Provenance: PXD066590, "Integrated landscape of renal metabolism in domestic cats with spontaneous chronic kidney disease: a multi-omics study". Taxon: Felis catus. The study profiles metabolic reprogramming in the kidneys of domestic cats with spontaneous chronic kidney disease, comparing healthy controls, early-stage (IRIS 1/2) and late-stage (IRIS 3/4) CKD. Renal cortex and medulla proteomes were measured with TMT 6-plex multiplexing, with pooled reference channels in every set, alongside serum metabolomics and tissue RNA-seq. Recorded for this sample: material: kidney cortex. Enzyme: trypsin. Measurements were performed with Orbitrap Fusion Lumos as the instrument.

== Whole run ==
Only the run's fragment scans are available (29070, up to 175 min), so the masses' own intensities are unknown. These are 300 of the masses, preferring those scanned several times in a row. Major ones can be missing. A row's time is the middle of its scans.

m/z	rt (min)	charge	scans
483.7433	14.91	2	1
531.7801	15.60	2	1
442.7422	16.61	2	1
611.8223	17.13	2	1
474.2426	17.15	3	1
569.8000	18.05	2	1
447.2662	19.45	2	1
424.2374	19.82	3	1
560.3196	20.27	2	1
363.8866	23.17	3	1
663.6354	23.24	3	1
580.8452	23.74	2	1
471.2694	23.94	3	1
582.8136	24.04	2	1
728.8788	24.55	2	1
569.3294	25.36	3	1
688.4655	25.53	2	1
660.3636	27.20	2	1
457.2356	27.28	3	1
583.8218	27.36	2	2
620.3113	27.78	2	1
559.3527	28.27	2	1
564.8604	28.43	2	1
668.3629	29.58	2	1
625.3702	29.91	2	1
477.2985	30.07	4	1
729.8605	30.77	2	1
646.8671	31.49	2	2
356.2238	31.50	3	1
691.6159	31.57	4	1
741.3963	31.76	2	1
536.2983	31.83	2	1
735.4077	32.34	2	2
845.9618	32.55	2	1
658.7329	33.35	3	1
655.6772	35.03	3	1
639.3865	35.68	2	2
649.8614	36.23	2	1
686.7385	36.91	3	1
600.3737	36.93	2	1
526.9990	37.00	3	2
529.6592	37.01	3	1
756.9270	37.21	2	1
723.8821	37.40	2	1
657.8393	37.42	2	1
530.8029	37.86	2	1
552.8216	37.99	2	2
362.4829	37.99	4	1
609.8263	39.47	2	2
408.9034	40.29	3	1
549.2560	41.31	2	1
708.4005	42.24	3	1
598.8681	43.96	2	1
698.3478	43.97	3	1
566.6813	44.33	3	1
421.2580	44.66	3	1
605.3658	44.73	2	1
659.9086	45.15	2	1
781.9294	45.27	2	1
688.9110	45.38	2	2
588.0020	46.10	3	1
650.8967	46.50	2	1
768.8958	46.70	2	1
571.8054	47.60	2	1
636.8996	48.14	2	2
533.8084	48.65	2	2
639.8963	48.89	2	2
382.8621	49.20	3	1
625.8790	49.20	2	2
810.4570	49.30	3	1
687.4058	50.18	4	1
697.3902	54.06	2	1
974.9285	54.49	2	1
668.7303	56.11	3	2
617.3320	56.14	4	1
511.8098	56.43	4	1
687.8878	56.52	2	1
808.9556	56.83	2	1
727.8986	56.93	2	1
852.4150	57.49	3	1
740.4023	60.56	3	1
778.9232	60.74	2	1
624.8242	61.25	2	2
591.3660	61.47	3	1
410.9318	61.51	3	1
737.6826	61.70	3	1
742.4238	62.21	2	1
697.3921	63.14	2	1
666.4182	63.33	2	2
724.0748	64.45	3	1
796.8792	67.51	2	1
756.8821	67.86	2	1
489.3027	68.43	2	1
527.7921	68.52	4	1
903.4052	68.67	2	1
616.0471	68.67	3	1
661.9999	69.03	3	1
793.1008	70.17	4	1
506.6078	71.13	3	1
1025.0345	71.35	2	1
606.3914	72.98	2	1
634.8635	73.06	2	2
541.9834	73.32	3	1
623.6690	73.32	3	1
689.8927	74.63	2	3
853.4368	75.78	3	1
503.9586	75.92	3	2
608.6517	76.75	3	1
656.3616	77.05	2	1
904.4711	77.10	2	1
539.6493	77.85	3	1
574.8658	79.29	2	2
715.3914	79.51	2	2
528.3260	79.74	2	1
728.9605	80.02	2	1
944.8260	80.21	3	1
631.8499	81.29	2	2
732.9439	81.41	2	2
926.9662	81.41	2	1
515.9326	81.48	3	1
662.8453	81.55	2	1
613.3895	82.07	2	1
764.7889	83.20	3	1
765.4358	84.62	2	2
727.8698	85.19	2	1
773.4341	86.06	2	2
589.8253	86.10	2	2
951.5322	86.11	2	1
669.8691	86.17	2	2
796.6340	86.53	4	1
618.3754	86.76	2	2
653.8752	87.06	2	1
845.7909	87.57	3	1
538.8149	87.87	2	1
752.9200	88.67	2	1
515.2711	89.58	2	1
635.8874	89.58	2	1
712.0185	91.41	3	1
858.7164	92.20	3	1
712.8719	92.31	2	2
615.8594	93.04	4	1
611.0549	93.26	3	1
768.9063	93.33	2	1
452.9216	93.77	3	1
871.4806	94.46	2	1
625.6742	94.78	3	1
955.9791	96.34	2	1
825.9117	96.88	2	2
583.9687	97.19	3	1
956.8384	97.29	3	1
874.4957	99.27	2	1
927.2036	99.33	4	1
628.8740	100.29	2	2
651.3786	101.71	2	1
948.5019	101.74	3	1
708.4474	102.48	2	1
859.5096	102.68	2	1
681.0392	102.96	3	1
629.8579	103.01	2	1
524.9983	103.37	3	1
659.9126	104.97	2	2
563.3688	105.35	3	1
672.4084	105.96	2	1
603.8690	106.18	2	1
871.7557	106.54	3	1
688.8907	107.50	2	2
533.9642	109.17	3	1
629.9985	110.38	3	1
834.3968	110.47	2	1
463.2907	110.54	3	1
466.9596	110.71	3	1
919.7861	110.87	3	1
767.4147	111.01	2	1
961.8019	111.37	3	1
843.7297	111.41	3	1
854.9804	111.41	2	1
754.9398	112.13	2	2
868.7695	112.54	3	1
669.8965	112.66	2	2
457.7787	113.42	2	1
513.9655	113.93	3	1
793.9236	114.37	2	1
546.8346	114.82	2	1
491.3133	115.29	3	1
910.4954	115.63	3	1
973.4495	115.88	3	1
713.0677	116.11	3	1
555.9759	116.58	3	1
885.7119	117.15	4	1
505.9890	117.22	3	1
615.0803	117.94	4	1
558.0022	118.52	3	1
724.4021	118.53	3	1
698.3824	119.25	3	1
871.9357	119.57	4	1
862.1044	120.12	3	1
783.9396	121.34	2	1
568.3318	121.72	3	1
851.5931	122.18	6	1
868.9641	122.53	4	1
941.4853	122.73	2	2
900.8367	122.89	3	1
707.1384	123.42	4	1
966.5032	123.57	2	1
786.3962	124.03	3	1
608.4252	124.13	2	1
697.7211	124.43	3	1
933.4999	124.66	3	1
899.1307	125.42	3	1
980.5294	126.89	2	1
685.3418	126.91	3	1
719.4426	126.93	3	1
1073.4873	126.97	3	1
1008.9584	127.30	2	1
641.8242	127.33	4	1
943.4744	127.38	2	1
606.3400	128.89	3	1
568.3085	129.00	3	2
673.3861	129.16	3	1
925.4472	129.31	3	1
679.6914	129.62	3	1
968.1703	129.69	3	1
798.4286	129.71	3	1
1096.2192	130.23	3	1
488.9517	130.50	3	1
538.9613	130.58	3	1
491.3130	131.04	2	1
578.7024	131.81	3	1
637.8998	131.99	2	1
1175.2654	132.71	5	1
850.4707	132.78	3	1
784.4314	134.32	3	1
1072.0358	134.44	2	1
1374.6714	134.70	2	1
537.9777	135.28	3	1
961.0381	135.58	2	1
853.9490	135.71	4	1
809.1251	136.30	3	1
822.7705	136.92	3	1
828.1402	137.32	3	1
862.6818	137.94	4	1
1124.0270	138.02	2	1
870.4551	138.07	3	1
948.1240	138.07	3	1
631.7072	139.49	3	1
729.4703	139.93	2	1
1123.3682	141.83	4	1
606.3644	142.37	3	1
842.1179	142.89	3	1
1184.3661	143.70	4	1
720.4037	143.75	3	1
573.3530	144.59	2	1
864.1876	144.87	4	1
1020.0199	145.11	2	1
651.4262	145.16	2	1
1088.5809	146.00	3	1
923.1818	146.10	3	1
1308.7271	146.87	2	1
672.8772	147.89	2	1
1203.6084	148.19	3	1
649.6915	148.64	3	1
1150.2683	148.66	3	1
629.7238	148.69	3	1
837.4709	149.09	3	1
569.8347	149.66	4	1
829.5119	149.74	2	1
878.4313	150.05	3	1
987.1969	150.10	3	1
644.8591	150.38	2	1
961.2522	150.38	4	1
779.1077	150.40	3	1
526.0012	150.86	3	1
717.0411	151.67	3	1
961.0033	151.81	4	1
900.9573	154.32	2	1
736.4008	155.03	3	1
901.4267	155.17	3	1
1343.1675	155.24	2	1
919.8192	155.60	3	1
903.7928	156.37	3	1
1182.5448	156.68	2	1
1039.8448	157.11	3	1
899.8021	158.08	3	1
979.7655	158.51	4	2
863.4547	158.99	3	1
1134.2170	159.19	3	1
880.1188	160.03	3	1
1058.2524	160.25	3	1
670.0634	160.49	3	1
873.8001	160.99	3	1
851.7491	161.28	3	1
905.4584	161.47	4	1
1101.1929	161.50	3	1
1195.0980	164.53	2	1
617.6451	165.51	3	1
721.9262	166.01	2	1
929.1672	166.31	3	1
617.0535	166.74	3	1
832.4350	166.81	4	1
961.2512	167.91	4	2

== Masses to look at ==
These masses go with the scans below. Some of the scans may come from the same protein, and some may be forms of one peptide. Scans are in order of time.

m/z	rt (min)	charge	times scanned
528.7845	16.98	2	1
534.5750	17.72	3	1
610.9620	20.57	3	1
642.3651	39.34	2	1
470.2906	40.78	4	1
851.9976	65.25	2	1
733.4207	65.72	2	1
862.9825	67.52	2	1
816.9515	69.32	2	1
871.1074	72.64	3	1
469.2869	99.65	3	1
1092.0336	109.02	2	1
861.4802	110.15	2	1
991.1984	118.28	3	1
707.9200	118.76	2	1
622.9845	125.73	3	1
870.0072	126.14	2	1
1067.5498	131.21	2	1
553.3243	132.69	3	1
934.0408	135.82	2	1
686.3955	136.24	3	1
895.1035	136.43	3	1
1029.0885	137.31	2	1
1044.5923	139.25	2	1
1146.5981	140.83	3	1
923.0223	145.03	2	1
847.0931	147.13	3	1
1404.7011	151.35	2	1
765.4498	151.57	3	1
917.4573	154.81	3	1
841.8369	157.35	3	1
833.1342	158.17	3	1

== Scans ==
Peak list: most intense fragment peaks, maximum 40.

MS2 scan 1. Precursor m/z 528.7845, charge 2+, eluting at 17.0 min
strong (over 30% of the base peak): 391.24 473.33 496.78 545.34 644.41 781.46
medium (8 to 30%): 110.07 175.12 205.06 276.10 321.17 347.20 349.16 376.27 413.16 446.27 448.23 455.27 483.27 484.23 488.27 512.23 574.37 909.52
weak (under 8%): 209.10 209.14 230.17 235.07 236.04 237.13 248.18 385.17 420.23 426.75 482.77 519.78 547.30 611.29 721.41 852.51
Fragment ions:
ion	m/z
y(1) +R	175.12
y(3) +TA	347.20
y(4) +V	446.27
y(5) +V	545.34
y(6) +V	644.41
y(7) +H	781.46
y(7)++	391.24
y(8) +A	852.51
y(8)++	426.75
y(9) +G	909.52
y(9)++	455.27
b(2) +M(ox)G	205.06
b(3) +A	276.10
b(4) +H	413.16
b(5) +V	512.23
b(6) +V	611.29
b(4)-CH4SO	349.16
b(5)-CH4SO	448.23
b(6)-CH4SO	547.30
a(4)	385.17
a(5)	484.23
precursor-CH4SO++	496.78
precursor-H2O++	519.78
internal-AH	209.10
internal-HV-CO	209.14
internal-HV	237.13
imm H	110.07
Best candidate: M(ox)GAHVVVTAR (confidence 99%)

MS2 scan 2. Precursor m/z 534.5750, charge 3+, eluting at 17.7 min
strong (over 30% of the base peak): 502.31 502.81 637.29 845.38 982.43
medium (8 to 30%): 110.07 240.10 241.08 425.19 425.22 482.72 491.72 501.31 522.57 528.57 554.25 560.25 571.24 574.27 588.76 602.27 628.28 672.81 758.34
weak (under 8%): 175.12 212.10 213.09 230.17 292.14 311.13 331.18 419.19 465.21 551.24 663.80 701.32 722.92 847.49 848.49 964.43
Fragment ions:
ion	m/z
y(1) +R	175.12
y(3) +YS	425.22
y(4) +E	554.25
y(5) +F	701.32
y(6) +G	758.34
y(7) +S	845.38
y(8) +H	982.43
y(8)++	491.72
y(9)++ +H	560.25
y(10)++ +G	588.76
y(11)++ +P	637.29
y(11)+++	425.19
y(12)++ +A	672.81
y(8)-H2O	964.43
y(8)-H2O++	482.72
y(9)-H2O++	551.24
y(11)-H2O++	628.28
y(12)-H2O++	663.80
b(2)-H2O	240.10
b(2)-NH3	241.08
b(3)-H2O	311.13
b(5)-H2O	465.21
b(6)-H2O	602.27
precursor-H2O+++	528.57
internal-PGH	292.14
imm H	110.07
Best candidate: QEAPGHHSGFEYSR (confidence 99%)

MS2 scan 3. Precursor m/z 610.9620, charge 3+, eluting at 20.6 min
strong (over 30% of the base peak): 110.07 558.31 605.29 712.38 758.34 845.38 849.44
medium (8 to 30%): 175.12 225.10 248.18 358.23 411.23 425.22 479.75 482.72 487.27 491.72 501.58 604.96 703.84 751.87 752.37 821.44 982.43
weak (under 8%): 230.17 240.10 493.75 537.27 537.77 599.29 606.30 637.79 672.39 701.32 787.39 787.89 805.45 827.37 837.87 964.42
Against scan 2, this peptide measures about 229.16 Da heavier. The peaks in common include scan 2's y(1), y(3), y(5), y(6), y(7), y(8) and y(8)++.
Fragment ions:
ion	m/z
y(1) +R	175.12
y(3) +YS	425.22
y(5) +FE	701.32
y(6) +G	758.34
y(7) +S	845.38
y(8) +H	982.43
y(8)++	491.72
b(1) +(tmt)-Q	358.23
b(2) +E	487.27
b(3) +A	558.31
b(5) +PG	712.38
b(6) +H	849.44
b(7)++ +H	493.75
b(8)++ +S	537.27
b(11)++ +GFE	703.84
y(7)-H2O	827.37
y(8)-H2O	964.42
y(8)-H2O++	482.72
a(6)	821.44
precursor-H2O+++	604.96
precursor-NH3+++	605.29
internal-HS	225.10
imm H	110.07
intact tag	230.17
b(8)++ isotope	537.77
Best candidate: (tmt)-QEAPGHHSGFEYSR (confidence 99%)

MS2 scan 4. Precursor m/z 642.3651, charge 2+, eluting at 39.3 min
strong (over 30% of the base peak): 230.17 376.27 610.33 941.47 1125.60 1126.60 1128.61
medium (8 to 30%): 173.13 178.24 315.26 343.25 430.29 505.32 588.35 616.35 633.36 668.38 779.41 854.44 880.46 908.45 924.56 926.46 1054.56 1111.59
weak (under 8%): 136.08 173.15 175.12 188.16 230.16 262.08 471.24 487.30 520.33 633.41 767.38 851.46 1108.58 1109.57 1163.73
Fragment ions:
ion	m/z
y(1) +K(tmt)	376.27
y(2) +E	505.32
y(3) +Y	668.38
y(5) +GE	854.44
y(6) +S	941.47
y(6)++	471.24
b(1) +(tmt)-L	343.25
b(2) +S	430.29
b(3) +G	487.30
b(4) +E	616.35
b(5) +Y	779.41
b(6) +E	908.45
a(1)	315.26
a(4)	588.35
a(6)	880.46
precursor-H2O++	633.36
imm Y	136.08
intact tag	230.17
Best candidate: (tmt)-LSGEYEK(tmt) (confidence 99%)

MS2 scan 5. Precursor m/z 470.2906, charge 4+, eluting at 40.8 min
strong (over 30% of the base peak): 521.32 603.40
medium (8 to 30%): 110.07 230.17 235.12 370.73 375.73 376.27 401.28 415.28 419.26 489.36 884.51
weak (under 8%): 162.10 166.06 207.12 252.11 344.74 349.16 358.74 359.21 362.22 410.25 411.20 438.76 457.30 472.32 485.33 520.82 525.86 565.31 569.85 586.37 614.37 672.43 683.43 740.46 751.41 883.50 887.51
Fragment ions:
ion	m/z
y(1) +K(tmt)	376.27
y(2) +L	489.36
y(3) +N	603.40
y(4) +H	740.46
y(4)++	370.73
y(5)++ +P	419.26
b(1) +(tmt)-E	359.21
b(2)++ +K(tmt)	358.74
b(3)++ +I	415.28
b(5)++ +PD	521.32
b(6)++ +P	569.85
y(3)-NH3	586.37
y(4)-NH3++	362.22
internal-PH-CO	207.12
internal-PH	235.12
internal-HN	252.11
internal-PHN	349.16
internal-K(tmt)IPD	683.43
imm H	110.07
intact tag	230.17
Best candidate: (tmt)-EK(tmt)IPDPHNLK(tmt) (confidence 99%)

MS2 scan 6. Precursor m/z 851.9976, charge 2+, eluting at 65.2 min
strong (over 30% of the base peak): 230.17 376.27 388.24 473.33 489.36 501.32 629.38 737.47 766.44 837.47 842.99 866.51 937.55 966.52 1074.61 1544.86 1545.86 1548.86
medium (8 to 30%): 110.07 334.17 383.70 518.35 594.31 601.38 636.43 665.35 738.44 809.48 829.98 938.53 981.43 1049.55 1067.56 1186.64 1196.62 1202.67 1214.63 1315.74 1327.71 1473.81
Fragment ions:
ion	m/z
y(1) +K(tmt)	376.27
y(2) +L	489.36
y(3) +F	636.43
y(4) +T	737.47
y(5) +E	866.51
y(6) +A	937.55
y(7) +H	1074.61
y(8) +Q	1202.67
y(9) +L	1315.74
b(2) +(tmt)-GT	388.24
b(3) +L	501.32
b(4) +Q	629.38
b(5) +H	766.44
b(6) +A	837.47
b(7) +E	966.52
b(8) +T	1067.56
b(9) +F	1214.63
b(10) +L	1327.71
b(8)-H2O	1049.55
b(9)-H2O	1196.62
a(3)	473.33
a(4)	601.38
a(5)	738.44
a(6)	809.48
a(7)	938.53
a(9)	1186.64
precursor-H2O++	842.99
imm H	110.07
intact tag	230.17
Best candidate: (tmt)-GTLQHAETFLK(tmt) (confidence 99%)

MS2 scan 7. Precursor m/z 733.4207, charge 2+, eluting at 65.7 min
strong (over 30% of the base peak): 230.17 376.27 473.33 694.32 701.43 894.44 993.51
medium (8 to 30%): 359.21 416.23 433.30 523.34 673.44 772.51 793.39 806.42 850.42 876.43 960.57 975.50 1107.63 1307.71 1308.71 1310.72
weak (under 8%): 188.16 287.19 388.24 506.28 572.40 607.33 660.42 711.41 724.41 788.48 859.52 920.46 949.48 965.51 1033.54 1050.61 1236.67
Fragment ions:
ion	m/z
y(1) +K(tmt)	376.27
y(2) +P	473.33
y(3) +V	572.40
y(4) +T	673.44
y(5) +V	772.51
y(7) +YD	1050.61
b(1) +(tmt)-G	287.19
b(2) +E	416.23
b(4) +YD	694.32
b(5) +V	793.39
b(6) +T	894.44
b(7) +V	993.51
b(6)-H2O	876.43
b(7)-H2O	975.50
a(2)	388.24
a(7)	965.51
precursor-H2O++	724.41
intact tag	230.17
Best candidate: (tmt)-GEYDVTVPK(tmt) (confidence 90%)

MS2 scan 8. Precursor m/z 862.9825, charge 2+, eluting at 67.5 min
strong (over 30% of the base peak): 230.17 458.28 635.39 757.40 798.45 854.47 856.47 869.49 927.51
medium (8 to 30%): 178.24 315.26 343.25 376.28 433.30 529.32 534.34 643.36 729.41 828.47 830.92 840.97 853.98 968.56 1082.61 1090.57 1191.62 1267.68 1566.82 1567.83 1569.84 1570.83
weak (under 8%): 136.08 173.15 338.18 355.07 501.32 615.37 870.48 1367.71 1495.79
Fragment ions:
ion	m/z
y(1) +K(tmt)	376.28
y(2) +G	433.30
y(3) +T	534.34
y(4) +T	635.39
y(5) +Y	798.45
y(6) +A	869.49
y(7) +V	968.56
y(8) +N	1082.61
y(10) +AN	1267.68
b(1) +(tmt)-I	343.25
b(2) +D	458.28
b(3) +A	529.32
b(4) +N	643.36
b(5) +N	757.40
b(6) +V	856.47
b(7) +A	927.51
b(8) +Y	1090.57
b(9) +T	1191.62
a(1)	315.26
a(3)	501.32
a(4)	615.37
a(5)	729.41
a(6)	828.47
precursor-H2O++	853.98
precursor-NH3++	854.47
imm Y	136.08
intact tag	230.17
Best candidate: (tmt)-IDANNVAYTTGK(tmt) (confidence 99%)

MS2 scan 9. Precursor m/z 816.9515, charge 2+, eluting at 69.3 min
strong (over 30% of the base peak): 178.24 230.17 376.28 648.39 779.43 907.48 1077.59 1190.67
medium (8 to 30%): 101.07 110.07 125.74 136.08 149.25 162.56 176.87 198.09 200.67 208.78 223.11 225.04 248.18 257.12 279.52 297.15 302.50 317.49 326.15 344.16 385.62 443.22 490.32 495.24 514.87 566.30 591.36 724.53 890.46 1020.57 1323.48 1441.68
Fragment ions:
ion	m/z
y(1) +K(tmt)	376.28
y(2) +N	490.32
y(3) +T	591.36
y(4) +G	648.39
y(5) +M	779.43
y(6) +Q	907.48
y(7) +L	1020.57
y(8) +G	1077.59
y(9) +I	1190.67
b(3) +AGQ	257.12
b(4) +S	344.16
b(5) +V	443.22
y(6)-NH3	890.46
b(4)-H2O	326.15
a(2)	101.07
intact tag	230.17
Best candidate: AGQSVIGLQMGTNK(tmt) (confidence 99%)

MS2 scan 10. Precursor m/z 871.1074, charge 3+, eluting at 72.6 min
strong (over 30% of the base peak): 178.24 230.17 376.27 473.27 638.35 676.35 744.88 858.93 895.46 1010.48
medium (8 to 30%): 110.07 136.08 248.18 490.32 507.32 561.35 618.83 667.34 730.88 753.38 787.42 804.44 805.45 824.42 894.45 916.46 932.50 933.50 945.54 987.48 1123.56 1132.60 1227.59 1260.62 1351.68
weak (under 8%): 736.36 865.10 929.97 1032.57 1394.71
Fragment ions:
ion	m/z
y(1) +K(tmt)	376.27
y(2) +M	507.32
y(3) +M	638.35
y(4) +D	753.38
y(5) +A	824.42
y(6) +A	895.46
y(7) +D	1010.48
y(8) +L	1123.56
y(9) +H	1260.62
b(4)	945.54
b(4)++	473.27
b(6)++ +QY	618.83
b(7) +D	1351.68
b(7)++	676.35
b(8)++ +H	744.88
b(10)++ +LD	858.93
b(11)++ +A	894.45
b(12)++ +A	929.97
b(13)++ +D	987.48
y(4)-NH3	736.36
b(7)-H2O++	667.34
precursor-H2O+++	865.10
imm H	110.07
imm Y	136.08
intact tag	230.17
Best candidate: (tmt)-NK(tmt)EDQYDHLDAADMMK(tmt) (confidence 98%)

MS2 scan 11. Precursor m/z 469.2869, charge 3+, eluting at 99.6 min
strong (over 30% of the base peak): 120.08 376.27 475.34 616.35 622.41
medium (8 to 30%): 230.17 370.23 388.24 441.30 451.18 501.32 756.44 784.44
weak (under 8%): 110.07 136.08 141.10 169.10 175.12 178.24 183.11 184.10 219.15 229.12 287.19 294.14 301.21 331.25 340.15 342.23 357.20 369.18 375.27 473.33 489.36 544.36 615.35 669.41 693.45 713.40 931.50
Fragment ions:
ion	m/z
y(1) +K(tmt)	376.27
y(2) +V	475.34
y(3) +F	622.41
y(4) +A	693.45
b(1) +(tmt)-A	301.21
b(2) +S	388.24
b(3) +L	501.32
b(4) +D	616.35
b(5) +P	713.40
b(6) +A	784.44
b(7) +F	931.50
b(2)-H2O	370.23
a(3)	473.33
a(6)	756.44
internal-PA-CO	141.10
internal-PA	169.10
internal-LD	229.12
imm F	120.08
intact tag	230.17
Best candidate: (tmt)-ASLDPAFVK(tmt) (confidence 99%)

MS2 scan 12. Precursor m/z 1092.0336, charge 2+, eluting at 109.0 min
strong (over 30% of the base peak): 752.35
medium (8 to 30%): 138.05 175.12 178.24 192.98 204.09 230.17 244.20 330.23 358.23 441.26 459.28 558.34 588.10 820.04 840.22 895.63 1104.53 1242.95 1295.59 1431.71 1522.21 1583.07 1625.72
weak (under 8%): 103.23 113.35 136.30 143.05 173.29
Fragment ions:
ion	m/z
y(1) +R	175.12
y(6)	752.35
y(11)	1295.59
y(15)	1625.72
b(1) +(tmt)-Q	358.23
b(2) +T	459.28
b(3) +V	558.34
b(9)	1104.53
b(12) +IVD	1431.71
b(2)-H2O	441.26
a(1)	330.23
intact tag	230.17
Best candidate: (tmt)-QTVTGGDSEIVDGFNVC(cam)R (confidence 90%)

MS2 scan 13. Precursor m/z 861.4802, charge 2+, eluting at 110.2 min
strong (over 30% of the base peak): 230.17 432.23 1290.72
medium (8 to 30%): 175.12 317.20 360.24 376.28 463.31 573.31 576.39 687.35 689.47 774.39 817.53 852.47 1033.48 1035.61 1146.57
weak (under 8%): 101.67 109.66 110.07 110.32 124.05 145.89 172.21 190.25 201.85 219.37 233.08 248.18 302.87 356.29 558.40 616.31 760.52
Fragment ions:
ion	m/z
y(1) +K(tmt)	376.28
y(2) +S	463.31
y(3) +I	576.39
y(4) +L	689.47
y(5) +A	760.52
y(6) +G	817.53
y(8) +SM	1035.61
y(11) +PSA	1290.72
b(1) +(tmt)-S	317.20
b(2) +D	432.23
b(4) +PS	616.31
b(5) +A	687.35
b(6) +S	774.39
b(9) +MGA	1033.48
b(10) +L	1146.57
precursor-H2O++	852.47
intact tag	230.17
Best candidate: (tmt)-SDPSASMGALISK(tmt) (confidence 99%)

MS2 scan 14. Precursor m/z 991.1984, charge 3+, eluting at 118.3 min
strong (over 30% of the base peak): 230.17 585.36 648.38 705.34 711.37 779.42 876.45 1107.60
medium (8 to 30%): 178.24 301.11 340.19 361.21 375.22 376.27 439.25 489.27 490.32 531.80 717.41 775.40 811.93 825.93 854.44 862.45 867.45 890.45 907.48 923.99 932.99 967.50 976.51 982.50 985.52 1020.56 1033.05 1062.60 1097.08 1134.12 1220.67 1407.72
Fragment ions:
ion	m/z
y(1) +K(tmt)	376.27
y(2) +N	490.32
y(4) +GT	648.38
y(5) +M	779.42
y(6) +Q	907.48
y(7) +L	1020.56
y(8) +S	1107.60
y(9) +I	1220.67
y(16)++	1134.12
b(1) +(tmt)-M	361.21
b(2) +Q	489.27
b(4) +TD	705.34
b(5) +K(tmt)	1062.60
b(5)++	531.80
b(8)++ +PFD	711.37
b(9)++ +Q	775.40
b(10)++ +T	825.93
b(11)++ +T	876.45
b(12)++ +I	932.99
b(13)++ +S	976.51
b(14)++ +L	1033.05
b(15)++ +Q	1097.08
y(6)-NH3	890.45
b(11)-H2O++	867.45
b(12)-H2O++	923.99
b(13)-H2O++	967.50
precursor-NH3+++	985.52
internal-DK(tmt)PF	717.41
intact tag	230.17
Best candidate: (tmt)-MQTDK(tmt)PFDQTTISLQMGTNK(tmt) (confidence 99%)

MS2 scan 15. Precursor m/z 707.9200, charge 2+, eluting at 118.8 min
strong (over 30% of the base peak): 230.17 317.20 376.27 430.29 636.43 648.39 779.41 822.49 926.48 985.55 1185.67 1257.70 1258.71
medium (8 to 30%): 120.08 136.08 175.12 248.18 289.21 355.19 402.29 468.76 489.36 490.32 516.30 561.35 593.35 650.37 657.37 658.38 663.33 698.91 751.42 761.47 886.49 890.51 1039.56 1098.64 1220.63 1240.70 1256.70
Fragment ions:
ion	m/z
y(1) +K(tmt)	376.27
y(2) +L	489.36
y(3) +F	636.43
y(5) +GE	822.49
y(6) +Y	985.55
y(7) +I	1098.64
b(1) +(tmt)-S	317.20
b(2) +I	430.29
b(3) +Y	593.35
b(4) +G	650.37
b(5) +E	779.41
b(6) +F	926.48
b(7) +L	1039.56
a(1)	289.21
a(2)	402.29
a(5)	751.42
precursor-H2O++	698.91
imm F	120.08
imm Y	136.08
intact tag	230.17
Best candidate: (tmt)-SIYGEFLK(tmt) (confidence 99%)

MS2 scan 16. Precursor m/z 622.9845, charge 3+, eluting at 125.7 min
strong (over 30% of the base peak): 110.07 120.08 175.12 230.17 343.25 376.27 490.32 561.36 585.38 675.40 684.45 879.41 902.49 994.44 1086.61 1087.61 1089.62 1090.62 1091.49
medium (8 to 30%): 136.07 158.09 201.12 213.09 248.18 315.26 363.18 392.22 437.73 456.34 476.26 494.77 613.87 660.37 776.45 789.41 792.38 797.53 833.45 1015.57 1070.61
Fragment ions:
ion	m/z
y(1) +R	175.12
y(3) +GM	363.18
y(4) +L	476.26
y(7) +GC(cam)V	792.38
y(8) +S	879.41
y(9) +D	994.44
y(10) +P	1091.49
b(1) +(tmt)-I	343.25
b(2) +F	490.32
b(3) +A	561.36
b(4) +N	675.40
b(5) +T	776.45
y(1)-NH3	158.09
a(1)	315.26
imm F	120.08
intact tag	230.17
Best candidate: (tmt)-IFANTPDSGC(cam)VLGMR (confidence 99%)
Probably co-isolated: (tmt)-LLEVLSGER/2 at m/z 622.87, with b(2) 456.34, b(3) 585.38, y(6) 660.37, b(4) 684.45, y(7) 789.41, b(5) 797.53, y(8) 902.49

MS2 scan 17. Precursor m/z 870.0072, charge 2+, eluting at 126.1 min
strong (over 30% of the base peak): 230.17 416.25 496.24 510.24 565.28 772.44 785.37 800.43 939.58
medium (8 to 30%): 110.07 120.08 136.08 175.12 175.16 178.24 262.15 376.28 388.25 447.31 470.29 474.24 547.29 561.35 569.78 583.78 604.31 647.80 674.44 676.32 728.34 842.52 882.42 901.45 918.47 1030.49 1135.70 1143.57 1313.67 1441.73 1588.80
Fragment ions:
ion	m/z
y(1) +K(tmt)	376.28
y(2) +A	447.31
y(3) +N	561.35
y(4) +I	674.44
y(6) +PA	842.52
y(7) +P	939.58
y(7)++	470.29
y(9) +PV	1135.70
b(1) +(tmt)-W	416.25
b(2) +M	547.29
b(3) +G	604.31
b(5) +PV	800.43
a(1)	388.25
a(5)	772.44
intact tag	230.17
Best candidate: (tmt)-WMGPVPPAINAK(tmt) (confidence 99%)

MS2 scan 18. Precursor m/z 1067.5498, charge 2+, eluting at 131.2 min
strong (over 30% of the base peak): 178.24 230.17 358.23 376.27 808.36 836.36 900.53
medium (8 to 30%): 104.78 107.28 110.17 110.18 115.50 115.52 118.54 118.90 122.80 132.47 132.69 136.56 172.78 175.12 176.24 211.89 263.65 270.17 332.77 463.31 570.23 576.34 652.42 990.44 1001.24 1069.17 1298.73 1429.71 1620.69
Fragment ions:
ion	m/z
y(1) +K(tmt)	376.27
y(3) +YI	652.42
y(5) +TF	900.53
y(9)	1298.73
b(1) +(tmt)-Q	358.23
b(5)	836.36
b(7) +PG	990.44
a(5)	808.36
intact tag	230.17
Best candidate: (tmt)-QC(cam)TGC(cam)PGMITFYIK(tmt) (confidence 90%)

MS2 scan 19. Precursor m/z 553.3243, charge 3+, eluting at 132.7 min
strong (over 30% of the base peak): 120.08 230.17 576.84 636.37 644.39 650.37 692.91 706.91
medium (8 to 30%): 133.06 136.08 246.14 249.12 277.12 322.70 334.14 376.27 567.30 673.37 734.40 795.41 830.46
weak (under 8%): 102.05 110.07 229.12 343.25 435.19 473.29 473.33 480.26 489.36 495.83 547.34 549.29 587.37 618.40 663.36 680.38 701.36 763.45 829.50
Fragment ions:
ion	m/z
y(1) +N	133.06
y(2) +I	246.14
b(2) +(tmt)-SY	480.26
b(3) +S	567.30
b(4) +L	680.38
b(5) +D	795.41
b(6)++ +K(tmt)	576.84
b(7)++ +F	650.37
b(8)++ +I	706.91
b(9)++ +I	763.45
y(2)-NH3	229.12
b(3)-H2O	549.29
internal-DK(tmt)	473.29
imm F	120.08
imm Y	136.08
intact tag	230.17
Best candidate: (tmt)-SYSLDK(tmt)FIIN (confidence 99%)

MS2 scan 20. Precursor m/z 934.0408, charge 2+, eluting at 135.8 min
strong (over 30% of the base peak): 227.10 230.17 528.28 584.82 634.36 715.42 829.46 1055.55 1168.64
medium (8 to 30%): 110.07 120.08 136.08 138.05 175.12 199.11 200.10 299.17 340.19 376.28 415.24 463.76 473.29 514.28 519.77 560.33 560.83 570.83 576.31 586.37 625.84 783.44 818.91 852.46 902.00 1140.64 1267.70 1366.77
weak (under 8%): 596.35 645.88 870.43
Fragment ions:
ion	m/z
b(2) +K(tmt)D	473.29
b(3) +I	586.37
b(4) +E	715.42
b(5) +N	829.46
b(7) +PE	1055.55
b(7)++	528.28
b(8) +I	1168.64
b(8)++	584.82
b(9) +V	1267.70
b(9)++	634.36
b(10) +V	1366.77
b(12)++ +QA	783.44
b(7)-NH3++	519.77
b(8)-NH3++	576.31
b(9)-NH3++	625.84
a(8)	1140.64
internal-PE-CO	199.11
internal-QA	200.10
internal-PE	227.10
internal-VQA	299.17
internal-PEI	340.19
intact tag	230.17
Best candidate: K(tmt)DIENPEIVVQAAVL (confidence 55%) / (tmt)-KDIENPEIVVQAAVL (confidence 40%)
The doubt is over which residue is modified.

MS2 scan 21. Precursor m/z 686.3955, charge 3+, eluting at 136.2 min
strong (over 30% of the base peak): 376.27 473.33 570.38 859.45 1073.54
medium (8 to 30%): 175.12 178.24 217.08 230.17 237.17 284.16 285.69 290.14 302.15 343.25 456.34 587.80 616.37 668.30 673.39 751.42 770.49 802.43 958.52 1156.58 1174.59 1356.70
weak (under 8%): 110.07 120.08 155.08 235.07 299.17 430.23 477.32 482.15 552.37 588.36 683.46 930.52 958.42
Fragment ions:
ion	m/z
y(1) +K(tmt)	376.27
y(2) +P	473.33
y(2)++	237.17
y(3) +P	570.38
y(3)++	285.69
y(4) +L	683.46
y(5) +S	770.49
b(1) +(tmt)-I	343.25
b(2) +L	456.34
b(3) +C(cam)	616.37
b(4) +G	673.39
b(5) +E	802.43
b(6) +G	859.45
b(7) +V	958.52
b(8) +D	1073.54
b(9) +T	1174.59
y(3)-H2O	552.37
b(9)-H2O	1156.58
b(11)-H2O	1356.70
a(7)	930.52
internal-DT	217.08
intact tag	230.17
Best candidate: (tmt)-ILC(cam)GEGVDTLSLPPK(tmt) (confidence 99%)

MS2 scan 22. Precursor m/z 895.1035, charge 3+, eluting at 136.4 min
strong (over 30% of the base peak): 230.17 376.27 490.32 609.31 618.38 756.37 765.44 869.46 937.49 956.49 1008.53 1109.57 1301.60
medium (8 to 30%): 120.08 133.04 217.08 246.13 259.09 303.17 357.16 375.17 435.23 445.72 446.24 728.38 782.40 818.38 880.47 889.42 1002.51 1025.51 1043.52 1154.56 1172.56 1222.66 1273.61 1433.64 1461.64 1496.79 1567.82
Fragment ions:
ion	m/z
y(1) +K(tmt)	376.27
y(2) +N	490.32
y(3) +Q	618.38
y(4) +F	765.44
y(5) +D	880.47
y(6) +G	937.49
y(7) +A	1008.53
y(8) +T	1109.57
y(9) +I	1222.66
b(2) +(tmt)-DT	446.24
b(3) +Y	609.31
b(4) +F	756.37
b(5) +L	869.46
b(6) +S	956.49
b(7) +S	1043.52
b(8) +E	1172.56
b(9) +E	1301.60
b(10) +C(cam)	1461.64
b(7)-H2O	1025.51
b(8)-H2O	1154.56
a(4)	728.38
a(9)	1273.61
a(10)	1433.64
precursor-NH3+++	889.42
internal-SE	217.08
internal-EE	259.09
internal-C(cam)IT-H2O	357.16
internal-C(cam)IT	375.17
imm F	120.08
imm C(cam)	133.04
intact tag	230.17
Best candidate: (tmt)-DTYFLSSEEC(cam)ITAGDFQNK(tmt) (confidence 99%)

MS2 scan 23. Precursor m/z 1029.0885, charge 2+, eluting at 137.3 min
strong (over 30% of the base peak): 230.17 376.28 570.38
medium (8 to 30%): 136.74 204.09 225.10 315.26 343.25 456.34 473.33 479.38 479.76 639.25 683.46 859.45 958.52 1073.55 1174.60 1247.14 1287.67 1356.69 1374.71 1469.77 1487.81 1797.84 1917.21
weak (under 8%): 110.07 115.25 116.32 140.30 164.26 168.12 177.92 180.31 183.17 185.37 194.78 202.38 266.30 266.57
Same neutral mass as scan 21, in a different charge state. Recurring here: that scan's b(6), b(7), b(8), b(9), y(1), y(2), y(3) and y(4).
Fragment ions:
ion	m/z
y(1) +K(tmt)	376.28
y(2) +P	473.33
y(3) +P	570.38
y(4) +L	683.46
b(1) +(tmt)-I	343.25
b(2) +L	456.34
b(6)	859.45
b(7) +V	958.52
b(8) +D	1073.55
b(9) +T	1174.60
b(10) +L	1287.67
b(11) +S	1374.71
b(11)-H2O	1356.69
b(12)-H2O	1469.77
a(1)	315.26
intact tag	230.17
Best candidate: (tmt)-ILC(cam)GEGVDTLSLPPK(tmt) (confidence 99%)

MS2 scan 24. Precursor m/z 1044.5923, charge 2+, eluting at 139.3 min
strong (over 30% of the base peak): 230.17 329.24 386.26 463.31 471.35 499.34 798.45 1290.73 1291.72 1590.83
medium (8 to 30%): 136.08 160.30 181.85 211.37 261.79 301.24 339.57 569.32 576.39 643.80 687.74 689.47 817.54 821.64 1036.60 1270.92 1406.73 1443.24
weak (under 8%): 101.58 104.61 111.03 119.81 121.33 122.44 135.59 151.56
Compared with scan 13, the neutral mass is about 366.22 Da heavier. The peaks in common include scan 13's y(2), y(3), y(4), y(6) and y(11). Moved by the same mass: that scan's b(2) to 798.45 (b(6) here).
Fragment ions:
ion	m/z
y(2) +SK(tmt)	463.31
y(3) +I	576.39
y(4) +L	689.47
y(6) +GA	817.54
y(11)	1290.73
b(1) +(tmt)-V	329.24
b(2) +G	386.26
b(3) +I	499.34
b(6) +PSD	798.45
a(1)	301.24
a(3)	471.35
intact tag	230.17
y(11) isotope	1291.72
Best candidate: (tmt)-VGIPSDPSASMGALISK(tmt) (confidence 99%)

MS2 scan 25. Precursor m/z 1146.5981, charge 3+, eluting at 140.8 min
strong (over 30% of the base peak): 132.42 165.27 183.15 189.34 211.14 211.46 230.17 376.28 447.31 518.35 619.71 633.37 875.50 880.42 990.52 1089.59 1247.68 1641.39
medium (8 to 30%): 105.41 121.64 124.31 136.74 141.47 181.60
Fragment ions: -
Best candidate: no confident match

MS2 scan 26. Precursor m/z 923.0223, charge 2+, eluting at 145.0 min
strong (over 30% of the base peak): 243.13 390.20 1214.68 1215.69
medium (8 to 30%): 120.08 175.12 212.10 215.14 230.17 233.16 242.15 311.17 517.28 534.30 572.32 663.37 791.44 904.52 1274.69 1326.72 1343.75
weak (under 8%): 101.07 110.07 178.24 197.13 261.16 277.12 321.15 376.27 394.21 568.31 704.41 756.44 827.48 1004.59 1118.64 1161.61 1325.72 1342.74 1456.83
Fragment ions:
ion	m/z
y(1) +R	175.12
y(4) +PVY	534.30
y(6) +GI	704.41
y(7) +S	791.44
y(8) +I	904.52
y(11) +PNV	1214.68
y(12) +Q	1342.74
b(2) +LE	243.13
b(3) +F	390.20
y(2)-NH3	321.15
y(4)-NH3	517.28
y(12)-NH3	1325.72
a(2)	215.14
internal-PV	197.13
internal-PN	212.10
internal-FI-CO	233.16
internal-IQ	242.15
internal-FI	261.16
internal-EF	277.12
internal-PNV	311.17
internal-PNVISG	568.31
imm Q	101.07
imm F	120.08
y(12)-NH3 isotope	1326.72
Best candidate: LEFIQPNVISGIPVYR (confidence 90%)

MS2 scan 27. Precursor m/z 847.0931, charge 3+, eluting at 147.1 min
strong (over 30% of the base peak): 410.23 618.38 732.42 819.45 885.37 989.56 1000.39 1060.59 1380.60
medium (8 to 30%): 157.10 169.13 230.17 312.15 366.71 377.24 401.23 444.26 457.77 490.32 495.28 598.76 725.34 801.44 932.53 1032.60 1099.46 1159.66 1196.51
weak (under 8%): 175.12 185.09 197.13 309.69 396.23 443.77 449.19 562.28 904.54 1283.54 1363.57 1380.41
Fragment ions:
ion	m/z
y(1) +R	175.12
y(3) +C(cam)N	449.19
y(4) +L	562.28
y(5) +Y	725.34
y(6) +C(cam)	885.37
y(7) +D	1000.39
y(8) +V	1099.46
y(9) +P	1196.51
y(9)++	598.76
y(10) +S	1283.54
y(11) +P	1380.60
b(1) +(tmt)-F	377.24
b(2) +L	490.32
b(3) +Q	618.38
b(4) +N	732.42
b(5) +S	819.45
b(6) +L	932.53
b(7) +G	989.56
b(8) +A	1060.59
b(9) +V	1159.66
y(11)-NH3	1363.57
b(5)-H2O	801.44
a(6)	904.54
a(8)	1032.60
internal-PS-CO	157.10
internal-VP-CO	169.13
internal-PS	185.09
internal-VP	197.13
internal-PVD	312.15
intact tag	230.17
Best candidate: (tmt)-FLQNSLGAVPSPVDC(cam)YLC(cam)NR (confidence 99%)

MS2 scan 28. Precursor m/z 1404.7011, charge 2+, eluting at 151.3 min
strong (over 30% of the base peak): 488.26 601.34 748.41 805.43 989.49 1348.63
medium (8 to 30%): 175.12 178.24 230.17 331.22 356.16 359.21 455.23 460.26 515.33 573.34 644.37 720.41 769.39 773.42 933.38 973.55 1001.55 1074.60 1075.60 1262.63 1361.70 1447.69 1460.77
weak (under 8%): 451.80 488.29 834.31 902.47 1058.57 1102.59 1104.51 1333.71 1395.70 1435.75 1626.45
Fragment ions:
ion	m/z
y(1) +R	175.12
y(4) +VIQ	515.33
y(5) +E	644.37
y(6) +E	773.42
y(8) +SE	989.49
y(9) +D	1104.51
y(11) +PF	1348.63
y(12) +V	1447.69
b(1) +(tmt)-E	359.21
b(2) +E	488.26
b(3) +I	601.34
b(4) +F	748.41
b(5) +G	805.43
b(6) +P	902.47
b(7) +V	1001.55
b(8) +T	1102.59
b(9) +C(cam)	1262.63
b(10) +V	1361.70
b(11) +V	1460.77
a(1)	331.22
a(2)	460.26
a(3)	573.34
a(4)	720.41
a(7)	973.55
a(8)	1074.60
a(10)	1333.71
precursor-H2O++	1395.70
intact tag	230.17
a(8) isotope	1075.60
Best candidate: (tmt)-EEIFGPVTC(cam)VVPFDSEEEVIQR (confidence 99%)

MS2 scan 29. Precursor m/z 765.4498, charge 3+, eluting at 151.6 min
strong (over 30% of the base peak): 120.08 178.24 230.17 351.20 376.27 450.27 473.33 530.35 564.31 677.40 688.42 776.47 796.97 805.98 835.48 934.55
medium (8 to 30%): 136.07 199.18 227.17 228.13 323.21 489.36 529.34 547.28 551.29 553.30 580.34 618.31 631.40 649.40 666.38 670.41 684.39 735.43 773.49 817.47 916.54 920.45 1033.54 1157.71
Fragment ions:
ion	m/z
y(1) +K(tmt)	376.27
y(2) +P	473.33
y(3) +G	530.35
y(4) +T	631.40
y(5) +G	688.42
y(6) +F	835.48
y(7) +V	934.55
y(14)++	805.98
b(2) +LL	227.17
b(7)	684.39
y(5)-H2O	670.41
y(6)-H2O	817.47
y(7)-H2O	916.54
y(14)-H2O++	796.97
b(7)-H2O	666.38
a(2)	199.18
internal-NI	228.13
internal-GVPP	351.20
internal-PPGVV	450.27
internal-PPGVVN	564.31
internal-PGVVNI	580.34
imm F	120.08
intact tag	230.17
Best candidate: LLETAGVPPGVVNIVFGTGPK(tmt) (confidence 90%)

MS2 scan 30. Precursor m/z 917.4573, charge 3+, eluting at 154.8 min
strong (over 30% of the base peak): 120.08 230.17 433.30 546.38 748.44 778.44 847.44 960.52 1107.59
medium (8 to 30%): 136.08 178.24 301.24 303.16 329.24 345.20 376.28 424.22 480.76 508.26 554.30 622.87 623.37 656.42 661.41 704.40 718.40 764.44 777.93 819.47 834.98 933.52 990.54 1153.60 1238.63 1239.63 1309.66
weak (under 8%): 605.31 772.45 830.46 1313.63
Fragment ions:
ion	m/z
y(1) +K(tmt)	376.28
y(2) +G	433.30
y(3) +L	546.38
y(4) +D	661.41
y(5) +S	748.44
y(6) +A	819.47
y(7) +N	933.52
y(8) +G	990.54
y(9) +Y	1153.60
y(10) +C(cam)	1313.63
b(1) +(tmt)-D	345.20
b(2) +Y	508.26
b(3) +P	605.31
b(4) +L	718.40
b(5) +E	847.44
b(6) +L	960.52
b(7) +F	1107.59
b(8) +M	1238.63
b(9) +A	1309.66
imm F	120.08
imm Y	136.08
intact tag	230.17
b(8) isotope	1239.63
Best candidate: (tmt)-DYPLELFMAQC(cam)YGNASDLGK(tmt) (confidence 99%)

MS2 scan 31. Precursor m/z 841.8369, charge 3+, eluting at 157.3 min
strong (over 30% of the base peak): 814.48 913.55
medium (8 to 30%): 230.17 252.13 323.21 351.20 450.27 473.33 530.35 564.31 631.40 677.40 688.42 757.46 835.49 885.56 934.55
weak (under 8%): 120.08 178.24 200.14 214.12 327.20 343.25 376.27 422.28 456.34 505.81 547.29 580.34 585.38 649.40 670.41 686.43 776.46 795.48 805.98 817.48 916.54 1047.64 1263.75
Against scan 29, the neutral mass is about 229.16 Da heavier. Shared peaks include that scan's y(1), y(2), y(3), y(4), y(5), y(6), y(7) and y(14)++. Shifted by that mass: that scan's b(2) to 456.34, b(7) to 913.55.
Fragment ions:
ion	m/z
y(1) +K(tmt)	376.27
y(2) +P	473.33
y(3) +G	530.35
y(4) +T	631.40
y(5) +G	688.42
y(6) +F	835.49
y(7) +V	934.55
y(8) +I	1047.64
y(14)++	805.98
b(1) +(tmt)-L	343.25
b(2) +L	456.34
b(3) +E	585.38
b(4) +T	686.43
b(5) +A	757.46
b(6) +G	814.48
b(7) +V	913.55
b(11)	1263.75
y(5)-H2O	670.41
y(6)-H2O	817.48
y(7)-H2O	916.54
a(7)	885.56
internal-VN	214.12
internal-PPG	252.13
internal-VNI	327.20
internal-GVPP	351.20
internal-PPGVV	450.27
internal-PPGVVN	564.31
internal-PGVVNI	580.34
imm F	120.08
intact tag	230.17
Best candidate: (tmt)-LLETAGVPPGVVNIVFGTGPK(tmt) (confidence 99%)

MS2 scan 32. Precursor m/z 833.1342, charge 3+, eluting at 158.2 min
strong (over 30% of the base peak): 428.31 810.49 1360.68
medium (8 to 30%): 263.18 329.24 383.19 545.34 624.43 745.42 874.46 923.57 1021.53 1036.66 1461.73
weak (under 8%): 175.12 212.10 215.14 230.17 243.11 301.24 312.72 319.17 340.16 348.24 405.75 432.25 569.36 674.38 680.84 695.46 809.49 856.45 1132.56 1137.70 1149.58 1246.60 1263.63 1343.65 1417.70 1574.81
Fragment ions:
ion	m/z
y(1) +R	175.12
y(3) +SG	319.17
y(4) +L	432.25
y(5) +L	545.34
y(6) +E	674.38
y(7) +A	745.42
y(8) +E	874.46
y(9) +F	1021.53
y(10) +Q	1149.58
y(11) +N	1263.63
y(12) +P	1360.68
y(12)++	680.84
y(13) +T	1461.73
y(14) +I	1574.81
b(1) +(tmt)-V	329.24
b(2) +V	428.31
b(4) +PV	624.43
b(5) +A	695.46
b(6) +D	810.49
b(7) +I	923.57
b(8) +I	1036.66
b(9) +T	1137.70
y(8)-H2O	856.45
y(10)-NH3	1132.56
y(11)-NH3	1246.60
y(12)-NH3	1343.65
a(1)	301.24
internal-PN	212.10
internal-IT	215.14
internal-NQ	243.11
internal-PNQ	340.16
internal-PVAD	383.19
intact tag	230.17
Best candidate: (tmt)-VVPVADIITPNQFEAELLSGR (confidence 99%)

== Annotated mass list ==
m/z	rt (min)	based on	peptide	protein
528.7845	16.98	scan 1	M(ox)GAHVVVTAR	HSD11B1
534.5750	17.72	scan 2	QEAPGHHSGFEYSR	CTH
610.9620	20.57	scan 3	(tmt)-QEAPGHHSGFEYSR	CTH
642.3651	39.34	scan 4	(tmt)-LSGEYEK(tmt)	HSPA4
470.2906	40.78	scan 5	(tmt)-EK(tmt)IPDPHNLK(tmt)	FAHD1
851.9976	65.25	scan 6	(tmt)-GTLQHAETFLK(tmt)	CTH
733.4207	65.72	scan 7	(tmt)-GEYDVTVPK(tmt)	-
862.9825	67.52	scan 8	(tmt)-IDANNVAYTTGK(tmt)	BBOX1
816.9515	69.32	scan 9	AGQSVIGLQMGTNK(tmt)	CNN3
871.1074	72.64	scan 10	(tmt)-NK(tmt)EDQYDHLDAADMMK(tmt)	HSPA4
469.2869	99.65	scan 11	(tmt)-ASLDPAFVK(tmt)	Sulfurtransferase (A0ABI7XSB2)
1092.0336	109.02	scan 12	(tmt)-QTVTGGDSEIVDGFNVC(cam)R	BBOX1
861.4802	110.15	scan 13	(tmt)-SDPSASMGALISK(tmt)	ALDH8A1
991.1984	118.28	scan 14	(tmt)-MQTDK(tmt)PFDQTTISLQMGTNK(tmt)	CNN3
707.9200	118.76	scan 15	(tmt)-SIYGEFLK(tmt)	ALDH8A1
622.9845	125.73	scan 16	(tmt)-IFANTPDSGC(cam)VLGMR	PFKM
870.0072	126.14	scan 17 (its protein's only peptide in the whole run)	(tmt)-WMGPVPPAINAK(tmt)	GSTK1 (rests on one peptide)
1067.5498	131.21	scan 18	(tmt)-QC(cam)TGC(cam)PGMITFYIK(tmt)	CTH
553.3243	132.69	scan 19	(tmt)-SYSLDK(tmt)FIIN	HSD11B1
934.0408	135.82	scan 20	K(tmt)DIENPEIVVQAAVL (site uncertain)	PDXK
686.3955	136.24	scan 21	(tmt)-ILC(cam)GEGVDTLSLPPK(tmt)	ALDH8A1
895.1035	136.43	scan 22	(tmt)-DTYFLSSEEC(cam)ITAGDFQNK(tmt)	NPLOC4
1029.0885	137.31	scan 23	(tmt)-ILC(cam)GEGVDTLSLPPK(tmt)	ALDH8A1
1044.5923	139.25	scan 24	(tmt)-VGIPSDPSASMGALISK(tmt)	ALDH8A1
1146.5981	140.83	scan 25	unlabelled	-
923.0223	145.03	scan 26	LEFIQPNVISGIPVYR	TMEM91
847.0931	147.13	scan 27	(tmt)-FLQNSLGAVPSPVDC(cam)YLC(cam)NR	CTH
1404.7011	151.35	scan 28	(tmt)-EEIFGPVTC(cam)VVPFDSEEEVIQR	ALDH8A1
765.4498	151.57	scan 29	LLETAGVPPGVVNIVFGTGPK(tmt)	ALDH8A1
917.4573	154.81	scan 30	(tmt)-DYPLELFMAQC(cam)YGNASDLGK(tmt)	TMEM91
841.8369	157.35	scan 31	(tmt)-LLETAGVPPGVVNIVFGTGPK(tmt)	ALDH8A1
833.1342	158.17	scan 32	(tmt)-VVPVADIITPNQFEAELLSGR	PDXK

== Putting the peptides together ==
- Scans 1 and 19: 2 peptides of 11-beta-hydroxysteroid dehydrogenase 1 (HSD11B1, A0ABI7W8E6). These scans cover residues 57-66 and 283-292 of its 292 residues.
- Scans 2, 3, 6, 18 and 27: 4 peptides of Cystathionine gamma-lyase (CTH, A0ABI7Y2U1). These scans cover residues 49-62, 238-257 and 306-330 of its 405 residues.
- Scans 4 and 10: 2 peptides of Heat shock 70 kDa protein 4 (HSPA4, A0ABI7ZTF3). These scans cover residues 650-656 and 736-751 of its 858 residues.
- Scans 8 and 12: 2 peptides of gamma-butyrobetaine dioxygenase (BBOX1, A0ABI7XT10). These scans cover residues 187-198 and 222-239 of its 387 residues.
- Scans 9 and 14: 2 peptides of Calponin (CNN3, A0ABI7Y7Y3). These scans cover residues 222-235 and 256-275 of its 392 residues.
- Scans 13, 15, 21, 23, 24, 28, 29 and 31: 6 peptides of Aldehyde dehydrogenase domain-containing protein (ALDH8A1, A0ABI7X8L8). These scans cover residues 224-244, 329-336, 347-363, 383-397 and 421-442 of its 518 residues.
- Scans 20 and 32: 2 peptides of Pyridoxal kinase (PDXK, A0ABI7XNQ4). These scans cover residues 140-160 and 298-312 of its 312 residues.
- Scans 26 and 30: 2 peptides of 2-oxoisovalerate dehydrogenase subunit alpha (TMEM91, A0ABI7XAC1). These scans cover residues 164-179 and 267-286 of its 544 residues.